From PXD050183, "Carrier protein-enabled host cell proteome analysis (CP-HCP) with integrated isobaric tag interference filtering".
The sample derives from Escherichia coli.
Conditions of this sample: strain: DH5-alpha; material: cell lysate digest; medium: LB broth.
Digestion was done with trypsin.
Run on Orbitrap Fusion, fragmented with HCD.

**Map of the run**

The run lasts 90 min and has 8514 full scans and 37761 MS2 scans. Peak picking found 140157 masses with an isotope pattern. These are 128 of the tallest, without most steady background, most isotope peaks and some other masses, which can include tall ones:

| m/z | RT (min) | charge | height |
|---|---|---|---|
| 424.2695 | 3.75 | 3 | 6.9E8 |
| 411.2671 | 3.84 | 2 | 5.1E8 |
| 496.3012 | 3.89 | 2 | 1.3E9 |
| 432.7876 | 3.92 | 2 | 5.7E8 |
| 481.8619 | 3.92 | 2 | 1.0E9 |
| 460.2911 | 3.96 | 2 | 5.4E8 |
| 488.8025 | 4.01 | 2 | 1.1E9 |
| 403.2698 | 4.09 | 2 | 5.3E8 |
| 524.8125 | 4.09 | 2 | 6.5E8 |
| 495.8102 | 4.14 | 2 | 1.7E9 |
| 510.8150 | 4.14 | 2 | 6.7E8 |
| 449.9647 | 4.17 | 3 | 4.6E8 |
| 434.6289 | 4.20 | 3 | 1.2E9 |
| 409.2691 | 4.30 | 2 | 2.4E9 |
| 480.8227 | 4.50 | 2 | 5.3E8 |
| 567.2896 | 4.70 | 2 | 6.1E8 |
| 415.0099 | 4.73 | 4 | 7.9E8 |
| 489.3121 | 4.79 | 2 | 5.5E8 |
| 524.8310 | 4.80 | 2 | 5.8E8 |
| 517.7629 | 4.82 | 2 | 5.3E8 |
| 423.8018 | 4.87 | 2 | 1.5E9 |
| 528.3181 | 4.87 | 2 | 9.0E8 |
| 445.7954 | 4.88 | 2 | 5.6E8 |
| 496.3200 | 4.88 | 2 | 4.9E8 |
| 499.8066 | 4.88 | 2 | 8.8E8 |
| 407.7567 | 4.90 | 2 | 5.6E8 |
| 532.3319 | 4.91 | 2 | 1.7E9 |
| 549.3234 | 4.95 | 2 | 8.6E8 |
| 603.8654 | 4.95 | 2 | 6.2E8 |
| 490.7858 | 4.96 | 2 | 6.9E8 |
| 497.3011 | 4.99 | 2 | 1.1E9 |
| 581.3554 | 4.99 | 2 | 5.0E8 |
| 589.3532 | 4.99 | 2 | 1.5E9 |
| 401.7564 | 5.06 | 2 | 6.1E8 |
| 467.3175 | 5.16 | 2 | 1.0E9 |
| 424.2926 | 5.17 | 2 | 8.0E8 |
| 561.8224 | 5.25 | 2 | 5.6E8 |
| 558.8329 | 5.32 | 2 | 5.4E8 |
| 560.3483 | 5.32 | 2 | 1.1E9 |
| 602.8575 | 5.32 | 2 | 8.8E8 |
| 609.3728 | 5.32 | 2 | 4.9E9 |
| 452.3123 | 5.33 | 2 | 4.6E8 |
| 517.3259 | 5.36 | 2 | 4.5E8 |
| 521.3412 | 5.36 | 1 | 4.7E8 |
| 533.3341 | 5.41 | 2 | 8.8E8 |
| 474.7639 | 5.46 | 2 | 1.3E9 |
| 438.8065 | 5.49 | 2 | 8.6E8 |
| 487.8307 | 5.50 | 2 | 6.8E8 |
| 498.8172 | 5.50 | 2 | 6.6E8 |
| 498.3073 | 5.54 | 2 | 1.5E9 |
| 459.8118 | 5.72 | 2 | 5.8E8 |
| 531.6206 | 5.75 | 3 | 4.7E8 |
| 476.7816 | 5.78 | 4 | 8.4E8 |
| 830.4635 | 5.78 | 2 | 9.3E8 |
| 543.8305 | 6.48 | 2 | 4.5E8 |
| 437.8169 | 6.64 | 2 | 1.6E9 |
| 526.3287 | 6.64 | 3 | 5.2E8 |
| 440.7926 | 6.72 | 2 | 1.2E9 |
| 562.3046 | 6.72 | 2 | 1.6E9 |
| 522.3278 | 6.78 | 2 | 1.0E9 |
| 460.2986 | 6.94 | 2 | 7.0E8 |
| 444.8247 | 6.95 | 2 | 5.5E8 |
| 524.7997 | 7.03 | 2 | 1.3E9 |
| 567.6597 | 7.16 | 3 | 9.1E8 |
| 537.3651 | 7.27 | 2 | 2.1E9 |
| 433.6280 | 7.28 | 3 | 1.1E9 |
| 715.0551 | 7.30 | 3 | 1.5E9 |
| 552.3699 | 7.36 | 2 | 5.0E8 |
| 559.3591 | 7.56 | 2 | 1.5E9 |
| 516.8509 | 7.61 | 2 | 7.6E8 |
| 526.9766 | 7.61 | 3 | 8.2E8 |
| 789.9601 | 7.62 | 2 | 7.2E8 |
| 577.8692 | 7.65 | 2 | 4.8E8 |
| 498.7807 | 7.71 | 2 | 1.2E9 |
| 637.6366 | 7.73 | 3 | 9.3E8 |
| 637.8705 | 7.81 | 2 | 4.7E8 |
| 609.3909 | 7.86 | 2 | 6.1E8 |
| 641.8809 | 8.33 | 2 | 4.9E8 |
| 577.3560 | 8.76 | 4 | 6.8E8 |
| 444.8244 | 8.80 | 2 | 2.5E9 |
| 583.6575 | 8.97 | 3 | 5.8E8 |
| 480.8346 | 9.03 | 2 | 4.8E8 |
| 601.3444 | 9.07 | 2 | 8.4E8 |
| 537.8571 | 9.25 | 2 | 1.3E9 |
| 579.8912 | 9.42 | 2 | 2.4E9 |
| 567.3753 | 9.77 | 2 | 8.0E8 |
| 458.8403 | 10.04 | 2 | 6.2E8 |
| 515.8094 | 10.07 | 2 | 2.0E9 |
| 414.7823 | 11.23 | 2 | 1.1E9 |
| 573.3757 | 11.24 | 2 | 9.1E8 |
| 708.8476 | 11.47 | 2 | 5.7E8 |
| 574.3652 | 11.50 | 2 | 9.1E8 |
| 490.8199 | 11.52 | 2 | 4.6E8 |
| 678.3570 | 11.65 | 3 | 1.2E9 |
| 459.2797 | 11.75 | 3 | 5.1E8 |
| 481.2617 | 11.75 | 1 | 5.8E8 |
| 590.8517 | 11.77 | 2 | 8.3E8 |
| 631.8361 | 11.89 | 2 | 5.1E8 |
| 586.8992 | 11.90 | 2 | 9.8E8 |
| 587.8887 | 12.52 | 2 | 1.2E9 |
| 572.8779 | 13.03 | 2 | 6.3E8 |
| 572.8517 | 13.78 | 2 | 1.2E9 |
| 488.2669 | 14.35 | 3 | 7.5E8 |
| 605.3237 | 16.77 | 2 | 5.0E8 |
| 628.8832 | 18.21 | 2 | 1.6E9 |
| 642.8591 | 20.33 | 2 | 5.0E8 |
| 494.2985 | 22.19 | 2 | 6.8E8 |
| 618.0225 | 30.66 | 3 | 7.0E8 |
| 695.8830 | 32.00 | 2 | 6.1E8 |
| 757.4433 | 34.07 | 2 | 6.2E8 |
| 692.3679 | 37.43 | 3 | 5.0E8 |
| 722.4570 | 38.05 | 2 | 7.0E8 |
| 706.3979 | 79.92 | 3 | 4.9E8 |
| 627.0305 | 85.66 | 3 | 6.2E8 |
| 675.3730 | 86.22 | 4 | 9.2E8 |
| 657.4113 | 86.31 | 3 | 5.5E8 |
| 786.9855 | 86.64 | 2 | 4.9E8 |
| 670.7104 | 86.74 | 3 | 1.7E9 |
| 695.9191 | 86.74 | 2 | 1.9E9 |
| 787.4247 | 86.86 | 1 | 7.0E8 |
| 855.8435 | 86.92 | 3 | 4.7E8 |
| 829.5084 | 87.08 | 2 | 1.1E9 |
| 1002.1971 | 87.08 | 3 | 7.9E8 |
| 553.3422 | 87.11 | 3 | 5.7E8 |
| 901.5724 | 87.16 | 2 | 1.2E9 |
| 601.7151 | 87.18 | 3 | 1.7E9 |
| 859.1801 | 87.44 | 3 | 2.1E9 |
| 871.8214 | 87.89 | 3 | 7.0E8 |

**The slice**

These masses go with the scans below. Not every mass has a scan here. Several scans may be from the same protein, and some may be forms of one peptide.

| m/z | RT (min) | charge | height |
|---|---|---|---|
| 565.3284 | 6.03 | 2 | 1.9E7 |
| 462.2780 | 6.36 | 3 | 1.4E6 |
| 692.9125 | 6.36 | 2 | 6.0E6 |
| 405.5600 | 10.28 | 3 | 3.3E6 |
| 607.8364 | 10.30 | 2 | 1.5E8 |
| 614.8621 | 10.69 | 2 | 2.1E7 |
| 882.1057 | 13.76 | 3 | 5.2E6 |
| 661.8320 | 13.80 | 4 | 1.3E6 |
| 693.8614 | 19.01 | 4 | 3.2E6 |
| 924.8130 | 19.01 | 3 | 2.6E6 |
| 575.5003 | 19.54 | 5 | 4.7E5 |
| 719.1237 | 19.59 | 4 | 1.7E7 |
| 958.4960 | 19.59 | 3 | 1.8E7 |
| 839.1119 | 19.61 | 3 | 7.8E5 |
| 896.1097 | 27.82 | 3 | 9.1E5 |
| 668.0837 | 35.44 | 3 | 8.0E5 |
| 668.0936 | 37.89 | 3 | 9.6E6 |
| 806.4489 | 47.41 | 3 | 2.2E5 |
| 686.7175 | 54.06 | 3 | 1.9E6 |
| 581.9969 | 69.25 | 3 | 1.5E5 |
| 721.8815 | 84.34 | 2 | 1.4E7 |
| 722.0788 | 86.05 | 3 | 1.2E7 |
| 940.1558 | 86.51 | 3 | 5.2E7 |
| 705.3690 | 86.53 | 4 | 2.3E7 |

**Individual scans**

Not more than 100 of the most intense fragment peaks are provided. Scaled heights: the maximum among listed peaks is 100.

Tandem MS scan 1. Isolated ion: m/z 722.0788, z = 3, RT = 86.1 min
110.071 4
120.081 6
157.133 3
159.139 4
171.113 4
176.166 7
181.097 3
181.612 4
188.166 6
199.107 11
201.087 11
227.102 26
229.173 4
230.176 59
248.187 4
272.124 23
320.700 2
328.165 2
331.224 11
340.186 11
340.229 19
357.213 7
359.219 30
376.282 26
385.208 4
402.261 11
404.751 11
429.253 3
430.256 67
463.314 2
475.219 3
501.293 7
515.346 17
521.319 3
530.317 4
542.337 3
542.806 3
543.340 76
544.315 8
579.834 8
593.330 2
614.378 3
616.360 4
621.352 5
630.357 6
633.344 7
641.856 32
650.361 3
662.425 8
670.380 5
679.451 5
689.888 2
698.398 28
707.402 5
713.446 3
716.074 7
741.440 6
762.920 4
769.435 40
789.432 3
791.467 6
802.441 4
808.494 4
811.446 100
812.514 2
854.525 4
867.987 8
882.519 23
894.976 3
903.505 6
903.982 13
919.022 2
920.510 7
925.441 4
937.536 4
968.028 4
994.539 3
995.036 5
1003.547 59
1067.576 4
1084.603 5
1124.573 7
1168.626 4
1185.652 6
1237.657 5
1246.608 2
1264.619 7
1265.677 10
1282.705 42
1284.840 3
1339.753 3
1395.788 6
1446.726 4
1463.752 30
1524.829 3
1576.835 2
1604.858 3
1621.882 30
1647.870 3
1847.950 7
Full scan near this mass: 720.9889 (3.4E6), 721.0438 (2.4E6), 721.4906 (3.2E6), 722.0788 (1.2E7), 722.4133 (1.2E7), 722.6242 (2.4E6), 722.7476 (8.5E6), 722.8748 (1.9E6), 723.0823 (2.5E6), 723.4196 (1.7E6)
Fragment ions: 376.282: y1 +K(+229.16), 679.451: y3 +FR, 340.229: y3^2+, 808.494: y4 +E, 404.751: y4^2+, 937.536: y5 +E, 1084.603: y6 +F, 542.806: y6^2+, 1185.652: y7 +T, 593.330: y7^2+, 1282.705: y8 +P, 641.856: y8^2+, 1395.788: y9 +L, 698.398: y9^2+, 1524.829: y10 +E, 762.920: y10^2+, 1621.882: y11 +P, 811.446: y11^2+, 867.987: y12^2+ +I, 903.505: y13^2+ +A, 359.219: b1 +(+229.16)-E, 430.256: b2 +A, 543.340: b3 +I, 769.435: b5 +PE, 882.519: b6 +L, 894.976: b13^2+, 662.425: y3-17, 791.467: y4-17, 920.510: y5-17, 1067.576: y6-17, 1168.626: y7-17, 1265.677: y8-17, 633.344: y8-17^2+, 689.888: y9-17^2+, 1604.858: y11-17, 802.441: y11-18^2+, 331.224: a1, 402.261: a2, 515.346: a3, 741.440: a5, 854.525: a6, 716.074: p-18^3+, 171.113: internal PT-28, 181.097: internal PT-18, 199.107: internal PT, 227.102: internal PE, 340.186: internal IPE, 475.219: internal PTFE, 120.081: immonium F
Candidates:
  (+229.16)-EAIPELPTFEEFRK(+229.16)	0.99
Source protein: Dimethyl sulfoxide reductase DmsA (dmsA, P18775)

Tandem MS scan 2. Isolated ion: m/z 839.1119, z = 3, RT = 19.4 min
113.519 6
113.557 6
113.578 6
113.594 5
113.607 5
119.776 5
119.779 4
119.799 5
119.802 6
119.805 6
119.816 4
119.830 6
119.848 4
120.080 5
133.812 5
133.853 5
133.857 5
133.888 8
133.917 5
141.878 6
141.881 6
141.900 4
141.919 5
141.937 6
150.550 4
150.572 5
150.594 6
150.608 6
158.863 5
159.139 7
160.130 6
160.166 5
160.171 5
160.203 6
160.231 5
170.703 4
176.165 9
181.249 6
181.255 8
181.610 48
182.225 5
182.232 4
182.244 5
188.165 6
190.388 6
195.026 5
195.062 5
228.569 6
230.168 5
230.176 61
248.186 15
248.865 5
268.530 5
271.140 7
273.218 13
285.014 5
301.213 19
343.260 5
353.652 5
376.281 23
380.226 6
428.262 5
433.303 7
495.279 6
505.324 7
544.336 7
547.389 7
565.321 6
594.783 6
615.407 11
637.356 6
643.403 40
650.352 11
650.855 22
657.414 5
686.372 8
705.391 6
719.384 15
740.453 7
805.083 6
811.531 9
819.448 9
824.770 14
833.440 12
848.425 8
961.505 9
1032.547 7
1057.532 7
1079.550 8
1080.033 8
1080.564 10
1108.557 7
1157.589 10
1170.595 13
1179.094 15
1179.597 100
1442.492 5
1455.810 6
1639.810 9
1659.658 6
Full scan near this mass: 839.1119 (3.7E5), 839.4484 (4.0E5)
Fragment ions: 376.281: y1 +K(+229.16), 505.324: y2 +E, 819.448: y5 +GEQ, 1079.550: y7 +PY, 1057.532: y16^2+, 301.213: b1 +(+229.16)-A, 719.384: b5, 848.425: b6 +E, 961.505: b7 +L, 1032.547: b8 +A, 1179.597: b9 +F, 273.218: a1, 833.440: p-17^3+, 120.080: immonium F
Candidates:
  (+229.16)-ATTTDELAFTRPYGEQEK(+229.16)	0.99
Source protein: Malate synthase A (aceB, P08997)

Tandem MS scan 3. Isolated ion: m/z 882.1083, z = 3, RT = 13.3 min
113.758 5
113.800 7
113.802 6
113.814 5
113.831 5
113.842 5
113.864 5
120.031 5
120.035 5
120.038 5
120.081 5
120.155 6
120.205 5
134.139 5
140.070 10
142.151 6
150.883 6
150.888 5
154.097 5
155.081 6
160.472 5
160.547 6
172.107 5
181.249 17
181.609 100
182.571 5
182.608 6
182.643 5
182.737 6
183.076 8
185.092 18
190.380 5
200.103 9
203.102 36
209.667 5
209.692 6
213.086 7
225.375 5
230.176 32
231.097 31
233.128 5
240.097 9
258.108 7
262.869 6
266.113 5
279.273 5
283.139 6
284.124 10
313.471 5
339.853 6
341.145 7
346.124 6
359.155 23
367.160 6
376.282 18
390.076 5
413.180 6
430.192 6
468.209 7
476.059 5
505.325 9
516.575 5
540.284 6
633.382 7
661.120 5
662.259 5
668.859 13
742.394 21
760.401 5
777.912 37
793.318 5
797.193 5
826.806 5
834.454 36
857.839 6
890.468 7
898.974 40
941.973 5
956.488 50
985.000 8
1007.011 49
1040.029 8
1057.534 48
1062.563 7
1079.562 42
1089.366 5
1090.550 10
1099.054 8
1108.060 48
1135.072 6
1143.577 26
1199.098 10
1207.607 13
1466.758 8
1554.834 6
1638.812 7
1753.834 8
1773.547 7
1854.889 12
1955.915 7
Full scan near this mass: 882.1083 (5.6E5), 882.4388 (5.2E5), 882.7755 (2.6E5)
Against scan 2, this peptide measures about 128.99 Da heavier. Recurring here: scan 2's y2, y7 and y16^2+. Moved by the same mass: scan 2's b1 to 430.192 (b4 here).
Fragment ions: 505.325: y2 +EK(+229.16), 633.382: y3 +Q, 1079.562: y7, 540.284: y7^2+, 668.859: y9^2+ +TR, 742.394: y10^2+ +F, 777.912: y11^2+ +A, 834.454: y12^2+ +L, 898.974: y13^2+ +E, 956.488: y14^2+ +D, 1007.011: y15^2+ +T, 1057.534: y16^2+ +T, 1108.060: y17^2+ +T, 1143.577: y18^2+ +A, 1207.607: y19^2+ +Q, 231.097: b2 +TE, 359.155: b3 +Q, 430.192: b4 +A, 1466.758: y10-17, 890.468: y13-17^2+, 1099.054: y17-18^2+, 1135.072: y18-17^2+, 1199.098: y19-17^2+, 213.086: b2-18, 341.145: b3-18, 203.102: a2, 172.107: internal QA-28, 200.103: internal QA, 240.097: internal EQ-18, 258.108: internal EQ, 346.124: internal TDE, 120.081: immonium F
Candidates:
  TEQATTTDELAFTRPYGEQEK(+229.16)	0.99
Source protein: Malate synthase A (aceB, P08997)

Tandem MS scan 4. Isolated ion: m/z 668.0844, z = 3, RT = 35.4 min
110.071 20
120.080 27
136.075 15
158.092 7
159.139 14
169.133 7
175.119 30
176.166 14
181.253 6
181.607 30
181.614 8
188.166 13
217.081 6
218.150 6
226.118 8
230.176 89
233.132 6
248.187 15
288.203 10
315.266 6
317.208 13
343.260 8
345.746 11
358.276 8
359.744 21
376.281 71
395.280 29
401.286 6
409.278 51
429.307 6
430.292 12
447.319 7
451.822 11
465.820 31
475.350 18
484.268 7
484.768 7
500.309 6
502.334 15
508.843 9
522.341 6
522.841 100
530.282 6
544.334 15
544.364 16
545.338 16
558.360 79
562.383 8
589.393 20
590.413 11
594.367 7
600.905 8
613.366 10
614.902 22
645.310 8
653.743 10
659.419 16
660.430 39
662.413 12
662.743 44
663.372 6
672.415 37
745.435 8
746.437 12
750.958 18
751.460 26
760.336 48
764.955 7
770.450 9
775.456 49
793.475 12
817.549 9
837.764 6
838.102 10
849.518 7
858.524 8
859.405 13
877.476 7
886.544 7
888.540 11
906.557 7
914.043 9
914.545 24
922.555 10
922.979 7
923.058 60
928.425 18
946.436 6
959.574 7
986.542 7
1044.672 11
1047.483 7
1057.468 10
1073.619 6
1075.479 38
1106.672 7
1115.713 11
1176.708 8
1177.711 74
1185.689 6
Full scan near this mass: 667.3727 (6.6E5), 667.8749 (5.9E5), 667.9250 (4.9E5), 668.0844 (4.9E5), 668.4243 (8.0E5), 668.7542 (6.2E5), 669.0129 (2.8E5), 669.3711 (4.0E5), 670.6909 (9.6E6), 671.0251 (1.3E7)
Fragment ions: 376.281: y1 +K(+229.16), 475.350: y2 +V, 589.393: y3 +N, 660.430: y4 +A, 359.744: b2^2+ +(+229.16)-K(+229.16)M, 817.549: b3 +V, 409.278: b3^2+, 465.820: b4^2+ +I, 1044.672: b5 +N, 522.841: b5^2+, 1115.713: b6 +A, 558.360: b6^2+, 614.902: b7^2+ +L, 662.413: p-17^3+
Candidates:
  (+229.16)-K(+229.16)MVINALNANVK(+229.16)	0.90
Source protein: Malate synthase A (aceB, P08997)

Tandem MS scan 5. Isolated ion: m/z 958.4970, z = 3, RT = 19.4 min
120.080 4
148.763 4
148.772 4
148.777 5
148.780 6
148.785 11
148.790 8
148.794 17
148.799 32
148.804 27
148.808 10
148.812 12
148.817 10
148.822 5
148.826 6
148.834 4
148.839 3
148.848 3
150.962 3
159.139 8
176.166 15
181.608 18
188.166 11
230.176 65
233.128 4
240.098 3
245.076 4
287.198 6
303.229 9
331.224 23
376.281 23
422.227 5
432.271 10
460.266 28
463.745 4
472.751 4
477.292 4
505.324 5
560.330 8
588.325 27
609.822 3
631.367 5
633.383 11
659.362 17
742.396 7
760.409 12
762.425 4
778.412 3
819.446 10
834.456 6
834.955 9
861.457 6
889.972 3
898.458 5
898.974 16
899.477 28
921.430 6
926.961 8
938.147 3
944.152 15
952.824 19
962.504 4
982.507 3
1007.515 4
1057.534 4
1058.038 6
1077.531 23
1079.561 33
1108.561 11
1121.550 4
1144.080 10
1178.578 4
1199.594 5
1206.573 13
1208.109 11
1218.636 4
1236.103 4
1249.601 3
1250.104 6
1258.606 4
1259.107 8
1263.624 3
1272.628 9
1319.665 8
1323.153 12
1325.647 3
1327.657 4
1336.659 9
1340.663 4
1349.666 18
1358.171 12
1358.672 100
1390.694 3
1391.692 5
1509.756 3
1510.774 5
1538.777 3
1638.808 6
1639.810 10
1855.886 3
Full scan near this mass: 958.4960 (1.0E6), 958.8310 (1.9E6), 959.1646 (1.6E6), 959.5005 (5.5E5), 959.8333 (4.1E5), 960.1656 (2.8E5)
Relative to scan 3, the neutral mass is about 229.17 Da heavier. Recurring here: that scan's y2, y3, y7, y10^2+, y12^2+, y13^2+ and y16^2+. Shifted by that mass: that scan's b2 to 460.266, b3 to 588.325, b4 to 659.362.
Fragment ions: 376.281: y1 +K(+229.16), 505.324: y2 +E, 633.383: y3 +Q, 762.425: y4 +E, 819.446: y5 +G, 982.507: y6 +Y, 1079.561: y7 +P, 742.396: y10^2+ +FTR, 834.456: y12^2+ +LA, 898.974: y13^2+ +E, 1057.534: y16^2+ +TTD, 331.224: b1 +(+229.16)-T, 460.266: b2 +E, 588.325: b3 +Q, 659.362: b4 +A, 760.409: b5 +T, 861.457: b6 +T, 962.504: b7 +T, 1077.531: b8 +D, 1206.573: b9 +E, 1319.665: b10 +L, 1390.694: b11 +A, 1638.808: b13 +FT, 1249.601: b20^2+, 1218.636: y8-17, 609.822: y8-17^2+, 889.972: y13-18^2+, 1263.624: y20-17^2+, 303.229: a1, 432.271: a2, 560.330: a3, 631.367: a4, 1178.578: a9, 952.824: p-17^3+, 120.080: immonium F, 834.955: y12^2+ isotope, 899.477: y13^2+ isotope, 1058.038: y16^2+ isotope, 1250.104: b20^2+ isotope, 1391.692: b11 isotope, 1639.810: b13 isotope
Candidates:
  (+229.16)-TEQATTTDELAFTRPYGEQEK(+229.16)	0.99
Source protein: Malate synthase A (aceB, P08997)

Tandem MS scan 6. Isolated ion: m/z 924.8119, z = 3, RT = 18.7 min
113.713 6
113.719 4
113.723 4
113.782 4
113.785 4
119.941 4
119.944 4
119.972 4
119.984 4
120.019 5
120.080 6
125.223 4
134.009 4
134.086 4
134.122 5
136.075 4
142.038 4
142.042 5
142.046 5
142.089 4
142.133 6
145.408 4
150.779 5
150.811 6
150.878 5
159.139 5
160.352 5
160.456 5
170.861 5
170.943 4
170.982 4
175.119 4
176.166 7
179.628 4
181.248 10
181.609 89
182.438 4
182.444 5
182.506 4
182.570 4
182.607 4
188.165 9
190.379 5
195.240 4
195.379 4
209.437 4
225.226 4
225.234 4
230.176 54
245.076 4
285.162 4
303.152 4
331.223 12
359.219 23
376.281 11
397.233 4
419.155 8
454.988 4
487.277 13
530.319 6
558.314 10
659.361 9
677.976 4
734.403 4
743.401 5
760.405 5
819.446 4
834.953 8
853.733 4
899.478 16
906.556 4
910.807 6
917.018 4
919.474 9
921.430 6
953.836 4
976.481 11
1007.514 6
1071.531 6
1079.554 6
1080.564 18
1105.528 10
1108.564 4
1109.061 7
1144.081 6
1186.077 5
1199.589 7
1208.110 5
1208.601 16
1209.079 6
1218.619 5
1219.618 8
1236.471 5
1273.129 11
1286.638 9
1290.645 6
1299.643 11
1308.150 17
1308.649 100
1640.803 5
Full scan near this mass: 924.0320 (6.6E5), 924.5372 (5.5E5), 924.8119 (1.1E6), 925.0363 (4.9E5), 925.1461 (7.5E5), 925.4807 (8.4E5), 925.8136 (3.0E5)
Relative to scan 5, this peptide measures about 101.06 Da lighter. Shared peaks include that scan's y1, y5 and y7. Moved by the same mass: scan 5's b2 to 359.219 (b1 here), b3 to 487.277 (b2 here), b4 to 558.314 (b3 here), b5 to 659.361 (b4 here), b6 to 760.405 (b5 here).
Fragment ions: 376.281: y1 +K(+229.16), 819.446: y5, 1079.554: y7 +PY, 359.219: b1 +(+229.16)-E, 487.277: b2 +Q, 558.314: b3 +A, 659.361: b4 +T, 760.405: b5 +T, 976.481: b7 +TD, 1105.528: b8 +E, 1218.619: b9 +L, 331.223: a1, 530.319: a3, 120.080: immonium F, 136.075: immonium Y
Candidates:
  (+229.16)-EQATTTDELAFTRPYGEQEK(+229.16)	0.99
Source protein: Malate synthase A (aceB, P08997)

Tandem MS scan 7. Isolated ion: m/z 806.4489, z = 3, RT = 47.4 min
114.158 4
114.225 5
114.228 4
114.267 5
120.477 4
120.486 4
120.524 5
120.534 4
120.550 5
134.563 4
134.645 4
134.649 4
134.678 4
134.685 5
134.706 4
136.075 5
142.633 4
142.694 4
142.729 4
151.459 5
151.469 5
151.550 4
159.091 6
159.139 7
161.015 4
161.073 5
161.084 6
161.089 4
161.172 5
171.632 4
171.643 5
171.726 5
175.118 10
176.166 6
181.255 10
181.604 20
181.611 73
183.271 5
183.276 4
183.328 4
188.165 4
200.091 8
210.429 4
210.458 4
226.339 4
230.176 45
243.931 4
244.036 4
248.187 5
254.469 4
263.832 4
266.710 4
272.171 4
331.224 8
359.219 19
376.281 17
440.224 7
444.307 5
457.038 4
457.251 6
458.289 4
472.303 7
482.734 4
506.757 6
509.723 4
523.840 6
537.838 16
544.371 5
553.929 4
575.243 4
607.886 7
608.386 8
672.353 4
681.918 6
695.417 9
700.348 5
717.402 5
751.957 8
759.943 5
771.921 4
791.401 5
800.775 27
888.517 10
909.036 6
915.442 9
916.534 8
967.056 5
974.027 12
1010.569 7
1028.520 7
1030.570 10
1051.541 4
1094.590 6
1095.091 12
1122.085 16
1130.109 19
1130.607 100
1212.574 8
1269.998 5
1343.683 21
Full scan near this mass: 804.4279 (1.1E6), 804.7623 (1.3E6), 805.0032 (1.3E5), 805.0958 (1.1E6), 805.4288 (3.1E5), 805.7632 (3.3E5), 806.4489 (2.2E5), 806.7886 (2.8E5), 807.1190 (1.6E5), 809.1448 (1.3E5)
Fragment ions: 175.118: y1 +R, 457.251: y4 +GPQ, 700.348: y6 +GW, 915.442: y8 +SQ, 1028.520: y9 +I, 1343.683: y12 +PAF, 672.353: y12^2+, 359.219: b1 +(+229.16)-E, 472.303: b2 +I, 717.402: b5 +GST, 537.838: b6^2+ +K(+229.16), 695.417: b9^2+ +PAF, 751.957: b10^2+ +I, 440.224: y4-17, 331.224: a1, 444.307: a2, 800.775: p-17^3+, 159.091: immonium W
Candidates:
  (+229.16)-EIGSTK(+229.16)PAFISQGWGPQR	0.99
Source protein: Dimethyl sulfoxide reductase DmsA (dmsA, P18775)

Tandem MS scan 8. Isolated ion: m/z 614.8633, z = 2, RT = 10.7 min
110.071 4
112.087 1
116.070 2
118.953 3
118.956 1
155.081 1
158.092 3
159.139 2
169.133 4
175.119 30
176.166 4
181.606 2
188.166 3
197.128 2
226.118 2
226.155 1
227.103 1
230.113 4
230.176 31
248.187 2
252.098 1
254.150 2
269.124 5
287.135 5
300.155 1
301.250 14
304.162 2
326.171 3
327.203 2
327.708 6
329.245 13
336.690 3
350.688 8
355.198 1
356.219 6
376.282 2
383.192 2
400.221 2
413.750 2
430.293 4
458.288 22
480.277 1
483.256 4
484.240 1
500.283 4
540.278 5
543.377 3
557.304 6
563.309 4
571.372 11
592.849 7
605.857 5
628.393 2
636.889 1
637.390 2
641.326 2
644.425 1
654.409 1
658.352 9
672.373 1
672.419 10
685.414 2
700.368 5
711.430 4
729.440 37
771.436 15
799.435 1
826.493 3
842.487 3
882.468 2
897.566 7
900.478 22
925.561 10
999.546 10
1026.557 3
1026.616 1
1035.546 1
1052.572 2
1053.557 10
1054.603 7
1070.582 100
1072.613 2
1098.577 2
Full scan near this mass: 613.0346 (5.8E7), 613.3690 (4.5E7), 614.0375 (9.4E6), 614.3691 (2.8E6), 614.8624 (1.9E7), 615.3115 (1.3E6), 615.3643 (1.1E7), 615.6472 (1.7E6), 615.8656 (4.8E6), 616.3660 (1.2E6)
Fragment ions: 175.119: y1 +R, 304.162: y2 +E, 500.283: y4 +PV, 557.304: y5 +G, 658.352: y6 +T, 771.436: y7 +I, 900.478: y8 +E, 329.245: b1 +(+229.16)-V, 458.288: b2 +E, 571.372: b3 +I, 672.419: b4 +T, 729.440: b5 +G, 826.493: b6 +P, 925.561: b7 +V, 1054.603: b8 +E, 158.092: y1-17, 287.135: y2-17, 483.256: y4-17, 540.278: y5-17, 641.326: y6-17, 882.468: y8-18, 654.409: b4-18, 711.430: b5-18, 430.293: a2, 543.377: a3, 644.425: a4, 897.566: a7, 605.857: p-18^2+, 155.081: internal GP, 169.133: internal PV-28, 197.128: internal PV, 254.150: internal GPV, 326.171: internal PVE, 355.198: internal TGPV, 383.192: internal GPVE, 112.087: immonium R-17
Candidates:
  (+229.16)-VEITGPVER	0.99
Source protein: Malate synthase A (aceB, P08997)

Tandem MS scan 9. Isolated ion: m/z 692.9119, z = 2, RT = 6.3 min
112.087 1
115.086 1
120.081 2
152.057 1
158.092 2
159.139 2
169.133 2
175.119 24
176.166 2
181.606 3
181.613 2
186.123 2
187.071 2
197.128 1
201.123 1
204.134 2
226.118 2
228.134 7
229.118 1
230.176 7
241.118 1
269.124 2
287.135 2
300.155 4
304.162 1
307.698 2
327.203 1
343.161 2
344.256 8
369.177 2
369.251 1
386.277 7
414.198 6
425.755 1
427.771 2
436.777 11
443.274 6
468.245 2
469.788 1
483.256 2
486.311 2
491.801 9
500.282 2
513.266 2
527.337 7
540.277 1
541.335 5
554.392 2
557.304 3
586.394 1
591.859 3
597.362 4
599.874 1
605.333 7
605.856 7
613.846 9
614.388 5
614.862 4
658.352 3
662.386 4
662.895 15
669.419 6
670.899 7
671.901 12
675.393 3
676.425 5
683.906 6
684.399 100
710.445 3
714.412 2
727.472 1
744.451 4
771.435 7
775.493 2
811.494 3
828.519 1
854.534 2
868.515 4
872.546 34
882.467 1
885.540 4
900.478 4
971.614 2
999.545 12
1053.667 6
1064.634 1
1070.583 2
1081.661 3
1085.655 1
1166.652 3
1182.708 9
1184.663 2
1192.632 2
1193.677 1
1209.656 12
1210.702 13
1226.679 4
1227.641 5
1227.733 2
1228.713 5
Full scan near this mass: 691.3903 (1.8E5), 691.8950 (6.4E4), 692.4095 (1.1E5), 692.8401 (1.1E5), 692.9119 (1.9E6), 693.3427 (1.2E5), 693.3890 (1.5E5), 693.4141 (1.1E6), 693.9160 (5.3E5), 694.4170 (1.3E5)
Compared with scan 8, this peptide measures about 156.10 Da heavier. The peaks in common include scan 8's y1, y2, y4, y5, y6, y7 and y8. Shifted by that mass: scan 8's b2 to 614.388 (b3 here), b3 to 727.472 (b4 here), b4 to 828.519 (b5 here), b5 to 885.540 (b6 here), b7 to 1081.661 (b8 here).
Fragment ions: 175.119: y1 +R, 304.162: y2 +E, 500.282: y4 +PV, 557.304: y5 +G, 658.352: y6 +T, 771.435: y7 +I, 900.478: y8 +E, 999.545: y9 +V, 386.277: b1 +(+229.16)-R, 614.388: b3 +VE, 727.472: b4 +I, 828.519: b5 +T, 885.540: b6 +G, 443.274: b6^2+, 491.801: b7^2+ +P, 1081.661: b8 +V, 541.335: b8^2+, 1210.702: b9 +E, 605.856: b9^2+, 158.092: y1-17, 287.135: y2-17, 483.256: y4-17, 540.277: y5-17, 882.467: y8-18, 597.362: b3-17, 710.445: b4-17, 811.494: b5-17, 868.515: b6-17, 1064.634: b8-17, 1193.677: b9-17, 586.394: a3, 1053.667: a8, 1182.708: a9, 683.906: p-18^2+, 684.399: p-17^2+, 169.133: internal PV-28, 197.128: internal PV, 201.123: internal VE-28, 229.118: internal VE, 112.087: immonium R-17
Candidates:
  (+229.16)-RVEITGPVER	0.99
Source protein: Malate synthase A (aceB, P08997)

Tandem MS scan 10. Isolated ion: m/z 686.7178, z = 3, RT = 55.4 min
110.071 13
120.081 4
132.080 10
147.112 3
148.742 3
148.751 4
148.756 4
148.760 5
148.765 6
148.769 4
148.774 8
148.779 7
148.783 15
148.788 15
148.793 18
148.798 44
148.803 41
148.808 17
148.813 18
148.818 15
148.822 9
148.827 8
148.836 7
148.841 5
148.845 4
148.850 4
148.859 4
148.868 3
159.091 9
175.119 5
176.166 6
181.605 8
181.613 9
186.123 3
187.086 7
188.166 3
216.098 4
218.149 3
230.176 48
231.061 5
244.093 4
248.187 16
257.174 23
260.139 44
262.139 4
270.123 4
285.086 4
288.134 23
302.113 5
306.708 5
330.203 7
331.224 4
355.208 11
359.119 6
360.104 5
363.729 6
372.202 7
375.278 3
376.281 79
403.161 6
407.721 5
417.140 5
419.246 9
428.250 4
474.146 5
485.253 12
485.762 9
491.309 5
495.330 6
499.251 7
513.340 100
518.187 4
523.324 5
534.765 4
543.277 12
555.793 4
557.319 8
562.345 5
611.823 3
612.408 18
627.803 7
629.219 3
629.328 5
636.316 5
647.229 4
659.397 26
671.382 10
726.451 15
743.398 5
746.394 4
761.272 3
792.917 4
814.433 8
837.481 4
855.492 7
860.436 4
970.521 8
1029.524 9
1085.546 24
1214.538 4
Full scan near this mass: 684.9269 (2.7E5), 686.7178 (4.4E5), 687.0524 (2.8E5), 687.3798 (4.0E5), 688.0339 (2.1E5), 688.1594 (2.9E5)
Fragment ions: 376.281: y1 +K(+229.16), 491.309: y2 +D, 562.345: y3 +A, 659.397: y4 +P, 330.203: y4^2+, 331.224: b1 +(+229.16)-T, 557.319: b3 +PE, 743.398: b4 +W, 814.433: b5 +A, 1029.524: b7 +SQ, 159.091: immonium W
Candidates:
  (+229.16)-TPEWASQITGVPADK(+229.16)	0.99
Source protein: Dimethyl sulfoxide reductase DmsA (dmsA, P18775)

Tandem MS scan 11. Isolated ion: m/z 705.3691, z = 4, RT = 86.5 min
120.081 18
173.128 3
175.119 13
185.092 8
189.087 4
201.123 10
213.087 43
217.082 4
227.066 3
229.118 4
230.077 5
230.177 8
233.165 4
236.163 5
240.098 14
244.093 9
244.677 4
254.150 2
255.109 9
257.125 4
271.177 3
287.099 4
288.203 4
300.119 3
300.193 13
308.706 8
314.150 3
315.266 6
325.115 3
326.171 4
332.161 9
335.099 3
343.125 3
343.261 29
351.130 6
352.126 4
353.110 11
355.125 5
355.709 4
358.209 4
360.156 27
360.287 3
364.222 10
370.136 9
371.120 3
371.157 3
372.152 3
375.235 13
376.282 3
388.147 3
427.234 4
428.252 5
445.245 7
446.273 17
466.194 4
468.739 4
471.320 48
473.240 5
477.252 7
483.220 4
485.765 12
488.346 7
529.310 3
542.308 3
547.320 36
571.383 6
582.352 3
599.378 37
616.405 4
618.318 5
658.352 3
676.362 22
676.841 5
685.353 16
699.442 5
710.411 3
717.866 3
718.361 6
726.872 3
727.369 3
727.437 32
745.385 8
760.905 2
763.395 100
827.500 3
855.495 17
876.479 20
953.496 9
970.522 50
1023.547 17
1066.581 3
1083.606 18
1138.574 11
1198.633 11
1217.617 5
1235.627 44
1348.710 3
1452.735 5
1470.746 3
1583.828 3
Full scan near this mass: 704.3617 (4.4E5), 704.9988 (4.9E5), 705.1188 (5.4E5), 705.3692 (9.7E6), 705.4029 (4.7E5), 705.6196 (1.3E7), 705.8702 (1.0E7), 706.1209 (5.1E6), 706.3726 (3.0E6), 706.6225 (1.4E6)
Fragment ions: 175.119: y1 +R, 288.203: y2 +I, 375.235: y3 +S, 446.273: y4 +A, 547.320: y5 +T, 676.362: y6 +E, 763.395: y7 +S, 876.479: y8 +I, 1023.547: y9 +F, 1138.574: y10 +D, 1235.627: y11 +P, 618.318: y11^2+, 1348.710: y12 +L, 599.378: b3 +(+229.16)-IQQ, 727.437: b4 +Q, 855.495: b5 +Q, 970.522: b6 +D, 1083.606: b7 +I, 1198.633: b8 +D, 1470.746: b11 +NGT, 1583.828: b12 +L, 271.177: y2-17, 358.209: y3-17, 529.310: y5-18, 658.352: y6-18, 745.385: y7-18, 1217.617: y11-18, 710.411: b4-17, 953.496: b6-17, 1066.581: b7-17, 1452.735: b11-18, 827.500: a5, 173.128: internal IS-28, 185.092: internal PD-28, 189.087: internal SE-28, 201.123: internal IS, 213.087: internal PD, 217.082: internal SE, 229.118: internal DI, 230.077: internal DN, 244.093: internal QD, 257.125: internal QQ, 287.099: internal DNG, 326.171: internal LPD, 360.156: internal PDF, 372.152: internal QQD, 388.147: internal DNGT, 473.240: internal LPDF, 120.081: immonium F
Candidates:
  (+229.16)-IQQQQDIDNGTLPDFISETASIR	0.99
Source protein: Malate synthase A (aceB, P08997)

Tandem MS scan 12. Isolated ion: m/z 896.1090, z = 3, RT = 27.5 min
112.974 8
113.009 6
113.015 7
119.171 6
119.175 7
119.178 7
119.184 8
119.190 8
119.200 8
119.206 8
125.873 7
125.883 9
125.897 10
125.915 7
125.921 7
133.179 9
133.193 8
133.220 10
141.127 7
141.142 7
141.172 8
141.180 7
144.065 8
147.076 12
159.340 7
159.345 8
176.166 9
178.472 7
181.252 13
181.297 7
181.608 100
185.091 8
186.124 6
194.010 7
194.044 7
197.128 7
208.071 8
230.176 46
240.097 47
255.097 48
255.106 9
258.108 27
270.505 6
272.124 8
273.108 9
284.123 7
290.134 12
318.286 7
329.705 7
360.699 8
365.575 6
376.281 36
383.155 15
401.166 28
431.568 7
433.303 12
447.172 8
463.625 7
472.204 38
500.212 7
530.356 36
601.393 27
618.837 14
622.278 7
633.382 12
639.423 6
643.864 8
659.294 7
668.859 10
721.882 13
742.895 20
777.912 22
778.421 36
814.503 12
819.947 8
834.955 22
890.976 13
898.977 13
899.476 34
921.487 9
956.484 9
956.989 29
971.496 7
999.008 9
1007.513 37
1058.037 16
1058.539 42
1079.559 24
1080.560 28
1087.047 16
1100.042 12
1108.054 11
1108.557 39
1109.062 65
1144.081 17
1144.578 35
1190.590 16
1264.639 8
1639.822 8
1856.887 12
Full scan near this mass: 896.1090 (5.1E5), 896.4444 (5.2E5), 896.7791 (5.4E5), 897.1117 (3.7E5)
Against scan 3, this peptide measures about 42.00 Da heavier. Shared peaks include that scan's y3, y7, y9^2+, y11^2+, y13^2+, y14^2+ and y17^2+. Shifted by that mass: scan 3's b2 to 273.108, b3 to 401.166, b4 to 472.204.
Fragment ions: 376.281: y1 +K(+229.16), 633.382: y3 +QE, 1079.559: y7, 668.859: y9^2+ +TR, 777.912: y11^2+ +AF, 898.977: y13^2+ +EL, 956.484: y14^2+ +D, 1108.054: y17^2+ +TTT, 144.065: b1 +(+42.01)-T, 273.108: b2 +E, 401.166: b3 +Q, 472.204: b4 +A, 255.097: b2-18, 383.155: b3-18, 1080.560: y7 isotope
Candidates:
  (+42.01)-TEQATTTDELAFTRPYGEQEK(+229.16)	0.99
Source protein: Malate synthase A (aceB, P08997)

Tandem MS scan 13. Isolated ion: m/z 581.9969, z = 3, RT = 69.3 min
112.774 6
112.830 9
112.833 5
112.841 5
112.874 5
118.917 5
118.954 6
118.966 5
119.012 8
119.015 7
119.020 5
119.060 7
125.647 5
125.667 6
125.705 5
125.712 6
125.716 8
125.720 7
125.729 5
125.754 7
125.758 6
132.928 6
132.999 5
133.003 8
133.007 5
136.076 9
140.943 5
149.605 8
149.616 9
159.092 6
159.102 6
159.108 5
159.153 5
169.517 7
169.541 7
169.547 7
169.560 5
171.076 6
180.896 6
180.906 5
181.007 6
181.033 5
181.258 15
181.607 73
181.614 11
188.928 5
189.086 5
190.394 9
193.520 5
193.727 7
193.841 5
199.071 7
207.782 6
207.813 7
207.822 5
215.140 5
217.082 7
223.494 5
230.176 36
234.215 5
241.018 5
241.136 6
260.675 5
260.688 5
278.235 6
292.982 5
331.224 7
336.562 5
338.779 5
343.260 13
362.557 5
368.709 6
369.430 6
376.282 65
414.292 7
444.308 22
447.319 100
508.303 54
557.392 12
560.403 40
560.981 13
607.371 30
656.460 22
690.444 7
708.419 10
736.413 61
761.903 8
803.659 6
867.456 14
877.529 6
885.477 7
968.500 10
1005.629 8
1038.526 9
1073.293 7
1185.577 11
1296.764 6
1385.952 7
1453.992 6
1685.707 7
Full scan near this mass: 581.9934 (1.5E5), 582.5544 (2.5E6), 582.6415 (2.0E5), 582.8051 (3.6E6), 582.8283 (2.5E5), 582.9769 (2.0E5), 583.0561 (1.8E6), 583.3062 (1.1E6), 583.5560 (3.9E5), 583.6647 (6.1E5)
Fragment ions: 376.282: y1 +K(+229.16), 447.319: y2 +A, 560.403: y3 +L, 877.529: y6 +TSE, 331.224: b1 +(+229.16)-T, 444.308: b2 +I, 607.371: b3 +Y, 736.413: b4 +E, 867.456: b5 +M, 968.500: b6 +T, 708.419: a4, 136.076: immonium Y
Candidates:
  (+229.16)-TIYEMTSELAK(+229.16)	0.99
Source protein: Dimethyl sulfoxide reductase DmsA (dmsA, P18775)

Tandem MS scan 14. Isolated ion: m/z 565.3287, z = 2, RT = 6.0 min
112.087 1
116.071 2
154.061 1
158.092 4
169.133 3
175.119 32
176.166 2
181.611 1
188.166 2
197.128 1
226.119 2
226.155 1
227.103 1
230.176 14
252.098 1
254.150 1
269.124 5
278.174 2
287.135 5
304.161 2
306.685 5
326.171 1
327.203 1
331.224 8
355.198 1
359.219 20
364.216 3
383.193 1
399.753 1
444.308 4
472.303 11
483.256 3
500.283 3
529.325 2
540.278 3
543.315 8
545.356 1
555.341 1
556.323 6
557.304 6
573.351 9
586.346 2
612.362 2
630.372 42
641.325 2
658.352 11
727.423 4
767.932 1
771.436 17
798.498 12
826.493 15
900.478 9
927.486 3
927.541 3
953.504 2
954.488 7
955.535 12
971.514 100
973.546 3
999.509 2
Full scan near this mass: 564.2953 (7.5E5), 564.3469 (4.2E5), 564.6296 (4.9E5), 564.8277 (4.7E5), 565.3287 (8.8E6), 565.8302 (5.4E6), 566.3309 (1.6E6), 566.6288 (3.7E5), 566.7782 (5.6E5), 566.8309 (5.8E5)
Compared with scan 8, the neutral mass is about 99.07 Da lighter. The peaks in common include that scan's y1, y2, y4, y5, y6 and y7. Shifted by that mass: that scan's b2 to 359.219 (b1 here), b3 to 472.303 (b2 here), b4 to 573.351 (b3 here), b5 to 630.372 (b4 here), b6 to 727.423 (b5 here).
Fragment ions: 175.119: y1 +R, 304.161: y2 +E, 500.283: y4 +PV, 557.304: y5 +G, 658.352: y6 +T, 771.436: y7 +I, 359.219: b1 +(+229.16)-E, 472.303: b2 +I, 573.351: b3 +T, 630.372: b4 +G, 727.423: b5 +P, 826.493: b6 +V, 955.535: b7 +E, 158.092: y1-17, 287.135: y2-17, 483.256: y4-17, 540.278: y5-17, 641.325: y6-17, 555.341: b3-18, 612.362: b4-18, 331.224: a1, 444.308: a2, 545.356: a3, 798.498: a6, 927.541: a7, 556.323: p-18^2+, 169.133: internal PV-28, 197.128: internal PV, 254.150: internal GPV, 326.171: internal PVE, 355.198: internal TGPV, 383.193: internal GPVE, 112.087: immonium R-17
Candidates:
  (+229.16)-EITGPVER	0.99
Source protein: Malate synthase A (aceB, P08997)

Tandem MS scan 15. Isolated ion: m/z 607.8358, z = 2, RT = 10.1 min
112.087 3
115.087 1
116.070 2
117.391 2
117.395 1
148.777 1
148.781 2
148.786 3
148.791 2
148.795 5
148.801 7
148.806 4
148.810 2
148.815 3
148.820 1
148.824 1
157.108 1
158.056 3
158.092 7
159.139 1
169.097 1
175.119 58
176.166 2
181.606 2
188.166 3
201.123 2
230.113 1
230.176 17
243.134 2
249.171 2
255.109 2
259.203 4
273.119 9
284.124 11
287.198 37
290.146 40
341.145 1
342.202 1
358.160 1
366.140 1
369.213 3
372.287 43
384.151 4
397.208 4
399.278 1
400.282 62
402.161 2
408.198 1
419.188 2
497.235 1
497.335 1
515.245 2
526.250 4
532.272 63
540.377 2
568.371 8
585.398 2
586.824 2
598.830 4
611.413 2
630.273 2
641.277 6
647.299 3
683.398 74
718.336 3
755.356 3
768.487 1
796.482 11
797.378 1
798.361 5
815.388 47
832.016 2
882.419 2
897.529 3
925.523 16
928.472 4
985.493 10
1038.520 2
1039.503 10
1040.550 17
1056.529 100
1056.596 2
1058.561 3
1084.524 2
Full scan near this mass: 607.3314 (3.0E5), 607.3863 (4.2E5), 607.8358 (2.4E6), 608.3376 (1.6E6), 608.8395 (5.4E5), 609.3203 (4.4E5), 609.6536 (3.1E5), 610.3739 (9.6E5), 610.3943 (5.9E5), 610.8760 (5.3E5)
Fragment ions: 175.119: y1 +R, 290.146: y2 +D, 419.188: y3 +E, 532.272: y4 +L, 647.299: y5 +D, 718.336: y6 +A, 815.388: y7 +P, 408.198: y7^2+, 928.472: y8 +I, 683.398: b5, 796.482: b6 +L, 925.523: b7 +E, 1040.550: b8 +D, 157.108: y1-18, 158.092: y1-17, 273.119: y2-17, 402.161: y3-17, 515.245: y4-17, 630.273: y5-17, 797.378: y7-18, 798.361: y7-17, 897.529: a7, 598.830: p-18^2+, 169.097: internal PA, 243.134: internal LE, 284.124: internal PAD, 358.160: internal DLE, 397.208: internal IPAD, 526.250: internal PADLE, 641.277: internal PADLED, 112.087: immonium R-17
Candidates:
  (+229.16)-GIPADLEDR	0.99
Source protein: Malate synthase A (aceB, P08997)

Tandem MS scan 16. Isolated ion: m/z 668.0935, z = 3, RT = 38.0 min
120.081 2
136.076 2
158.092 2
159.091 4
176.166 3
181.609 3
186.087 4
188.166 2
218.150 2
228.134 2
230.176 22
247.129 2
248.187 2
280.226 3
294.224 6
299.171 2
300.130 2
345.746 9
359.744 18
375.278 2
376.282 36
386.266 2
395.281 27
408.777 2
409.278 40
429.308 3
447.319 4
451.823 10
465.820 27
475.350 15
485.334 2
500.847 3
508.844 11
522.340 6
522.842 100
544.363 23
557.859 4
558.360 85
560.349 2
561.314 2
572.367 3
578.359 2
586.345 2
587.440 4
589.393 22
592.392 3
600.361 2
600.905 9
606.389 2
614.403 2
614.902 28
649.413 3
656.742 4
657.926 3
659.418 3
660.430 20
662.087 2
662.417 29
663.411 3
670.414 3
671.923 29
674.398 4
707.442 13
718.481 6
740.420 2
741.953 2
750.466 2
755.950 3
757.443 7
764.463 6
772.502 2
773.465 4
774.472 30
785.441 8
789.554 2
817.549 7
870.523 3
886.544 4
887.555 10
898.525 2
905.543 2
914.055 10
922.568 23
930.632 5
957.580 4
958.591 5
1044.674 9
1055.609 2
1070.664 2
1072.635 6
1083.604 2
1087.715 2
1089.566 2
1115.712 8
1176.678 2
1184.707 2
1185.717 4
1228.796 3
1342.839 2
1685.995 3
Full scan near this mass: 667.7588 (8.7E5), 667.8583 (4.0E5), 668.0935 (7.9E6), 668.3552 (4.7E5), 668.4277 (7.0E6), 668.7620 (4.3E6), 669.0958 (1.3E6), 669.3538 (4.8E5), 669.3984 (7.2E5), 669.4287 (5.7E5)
The same precursor as scan 4, but 3 min later. Recurring here: scan 4's b5^2+, b6, b6^2+, b7^2+, y1, y2, y3 and y4.
Fragment ions: 376.282: y1 +K(+229.16), 475.350: y2 +V, 589.393: y3 +N, 660.430: y4 +A, 774.472: y5 +N, 887.555: y6 +L, 958.591: y7 +A, 1072.635: y8 +N, 1185.717: y9 +I, 587.440: b1 +(+229.16)-K(+229.16), 294.224: b1^2+, 718.481: b2 +M, 359.744: b2^2+, 817.549: b3 +V, 409.278: b3^2+, 930.632: b4 +I, 465.820: b4^2+, 1044.674: b5 +N, 522.842: b5^2+, 1115.712: b6 +A, 558.360: b6^2+, 1228.796: b7 +L, 614.902: b7^2+, 1342.839: b8 +N, 671.923: b8^2+, 707.442: b9^2+ +A, 764.463: b10^2+ +N, 572.367: y3-17, 757.443: y5-17, 870.523: y6-17, 1055.609: y8-17, 606.389: b7-17^2+, 663.411: b8-17^2+, 755.950: b10-17^2+, 789.554: a3, 1087.715: a6, 662.087: p-18^3+, 662.417: p-17^3+, 158.092: internal NA-28, 186.087: internal NA
Candidates:
  (+229.16)-K(+229.16)MVINALNANVK(+229.16)	0.99
Source protein: Malate synthase A (aceB, P08997)

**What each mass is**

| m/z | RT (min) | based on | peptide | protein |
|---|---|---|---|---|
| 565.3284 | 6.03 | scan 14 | (+229.16)-EITGPVER | aceB |
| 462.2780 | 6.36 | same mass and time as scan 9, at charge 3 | (+229.16)-RVEITGPVER | aceB |
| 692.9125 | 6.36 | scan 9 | (+229.16)-RVEITGPVER | aceB |
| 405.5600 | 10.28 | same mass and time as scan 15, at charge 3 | (+229.16)-GIPADLEDR | aceB |
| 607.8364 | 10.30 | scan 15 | (+229.16)-GIPADLEDR | aceB |
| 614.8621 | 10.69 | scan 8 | (+229.16)-VEITGPVER | aceB |
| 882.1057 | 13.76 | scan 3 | TEQATTTDELAFTRPYGEQEK(+229.16) | aceB |
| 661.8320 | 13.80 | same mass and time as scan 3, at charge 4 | TEQATTTDELAFTRPYGEQEK(+229.16) | aceB |
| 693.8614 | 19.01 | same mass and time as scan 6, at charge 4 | (+229.16)-EQATTTDELAFTRPYGEQEK(+229.16) | aceB |
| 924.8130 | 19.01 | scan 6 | (+229.16)-EQATTTDELAFTRPYGEQEK(+229.16) | aceB |
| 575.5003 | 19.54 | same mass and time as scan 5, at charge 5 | (+229.16)-TEQATTTDELAFTRPYGEQEK(+229.16) | aceB |
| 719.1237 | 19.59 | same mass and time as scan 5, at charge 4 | (+229.16)-TEQATTTDELAFTRPYGEQEK(+229.16) | aceB |
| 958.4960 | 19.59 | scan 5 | (+229.16)-TEQATTTDELAFTRPYGEQEK(+229.16) | aceB |
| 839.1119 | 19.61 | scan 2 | (+229.16)-ATTTDELAFTRPYGEQEK(+229.16) | aceB |
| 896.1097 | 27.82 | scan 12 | (+42.01)-TEQATTTDELAFTRPYGEQEK(+229.16) | aceB |
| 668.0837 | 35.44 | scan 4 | (+229.16)-K(+229.16)MVINALNANVK(+229.16) | aceB |
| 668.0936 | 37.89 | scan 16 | (+229.16)-K(+229.16)MVINALNANVK(+229.16) | aceB |
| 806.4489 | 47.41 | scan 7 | (+229.16)-EIGSTK(+229.16)PAFISQGWGPQR | dmsA |
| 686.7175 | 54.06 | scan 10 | (+229.16)-TPEWASQITGVPADK(+229.16) | dmsA |
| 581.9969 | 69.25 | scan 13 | (+229.16)-TIYEMTSELAK(+229.16) | dmsA |
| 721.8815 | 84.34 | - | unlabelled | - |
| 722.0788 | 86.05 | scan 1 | (+229.16)-EAIPELPTFEEFRK(+229.16) | dmsA |
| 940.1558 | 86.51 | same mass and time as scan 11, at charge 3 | (+229.16)-IQQQQDIDNGTLPDFISETASIR | aceB |
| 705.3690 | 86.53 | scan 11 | (+229.16)-IQQQQDIDNGTLPDFISETASIR | aceB |

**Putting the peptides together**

- Scans 1, 7, 10 and 13: 4 peptides of Dimethyl sulfoxide reductase DmsA (dmsA, P18775). These scans cover residues 352-366, 373-390, 565-575 and 602-615 of its 814 residues.
- Scans 2, 3, 4, 5, 6, 8, 9, 11, 12, 14, 15 and 16: 9 peptides of Malate synthase A (aceB, P08997). These scans cover residues 2-22, 52-74 and 82-112 of its 533 residues.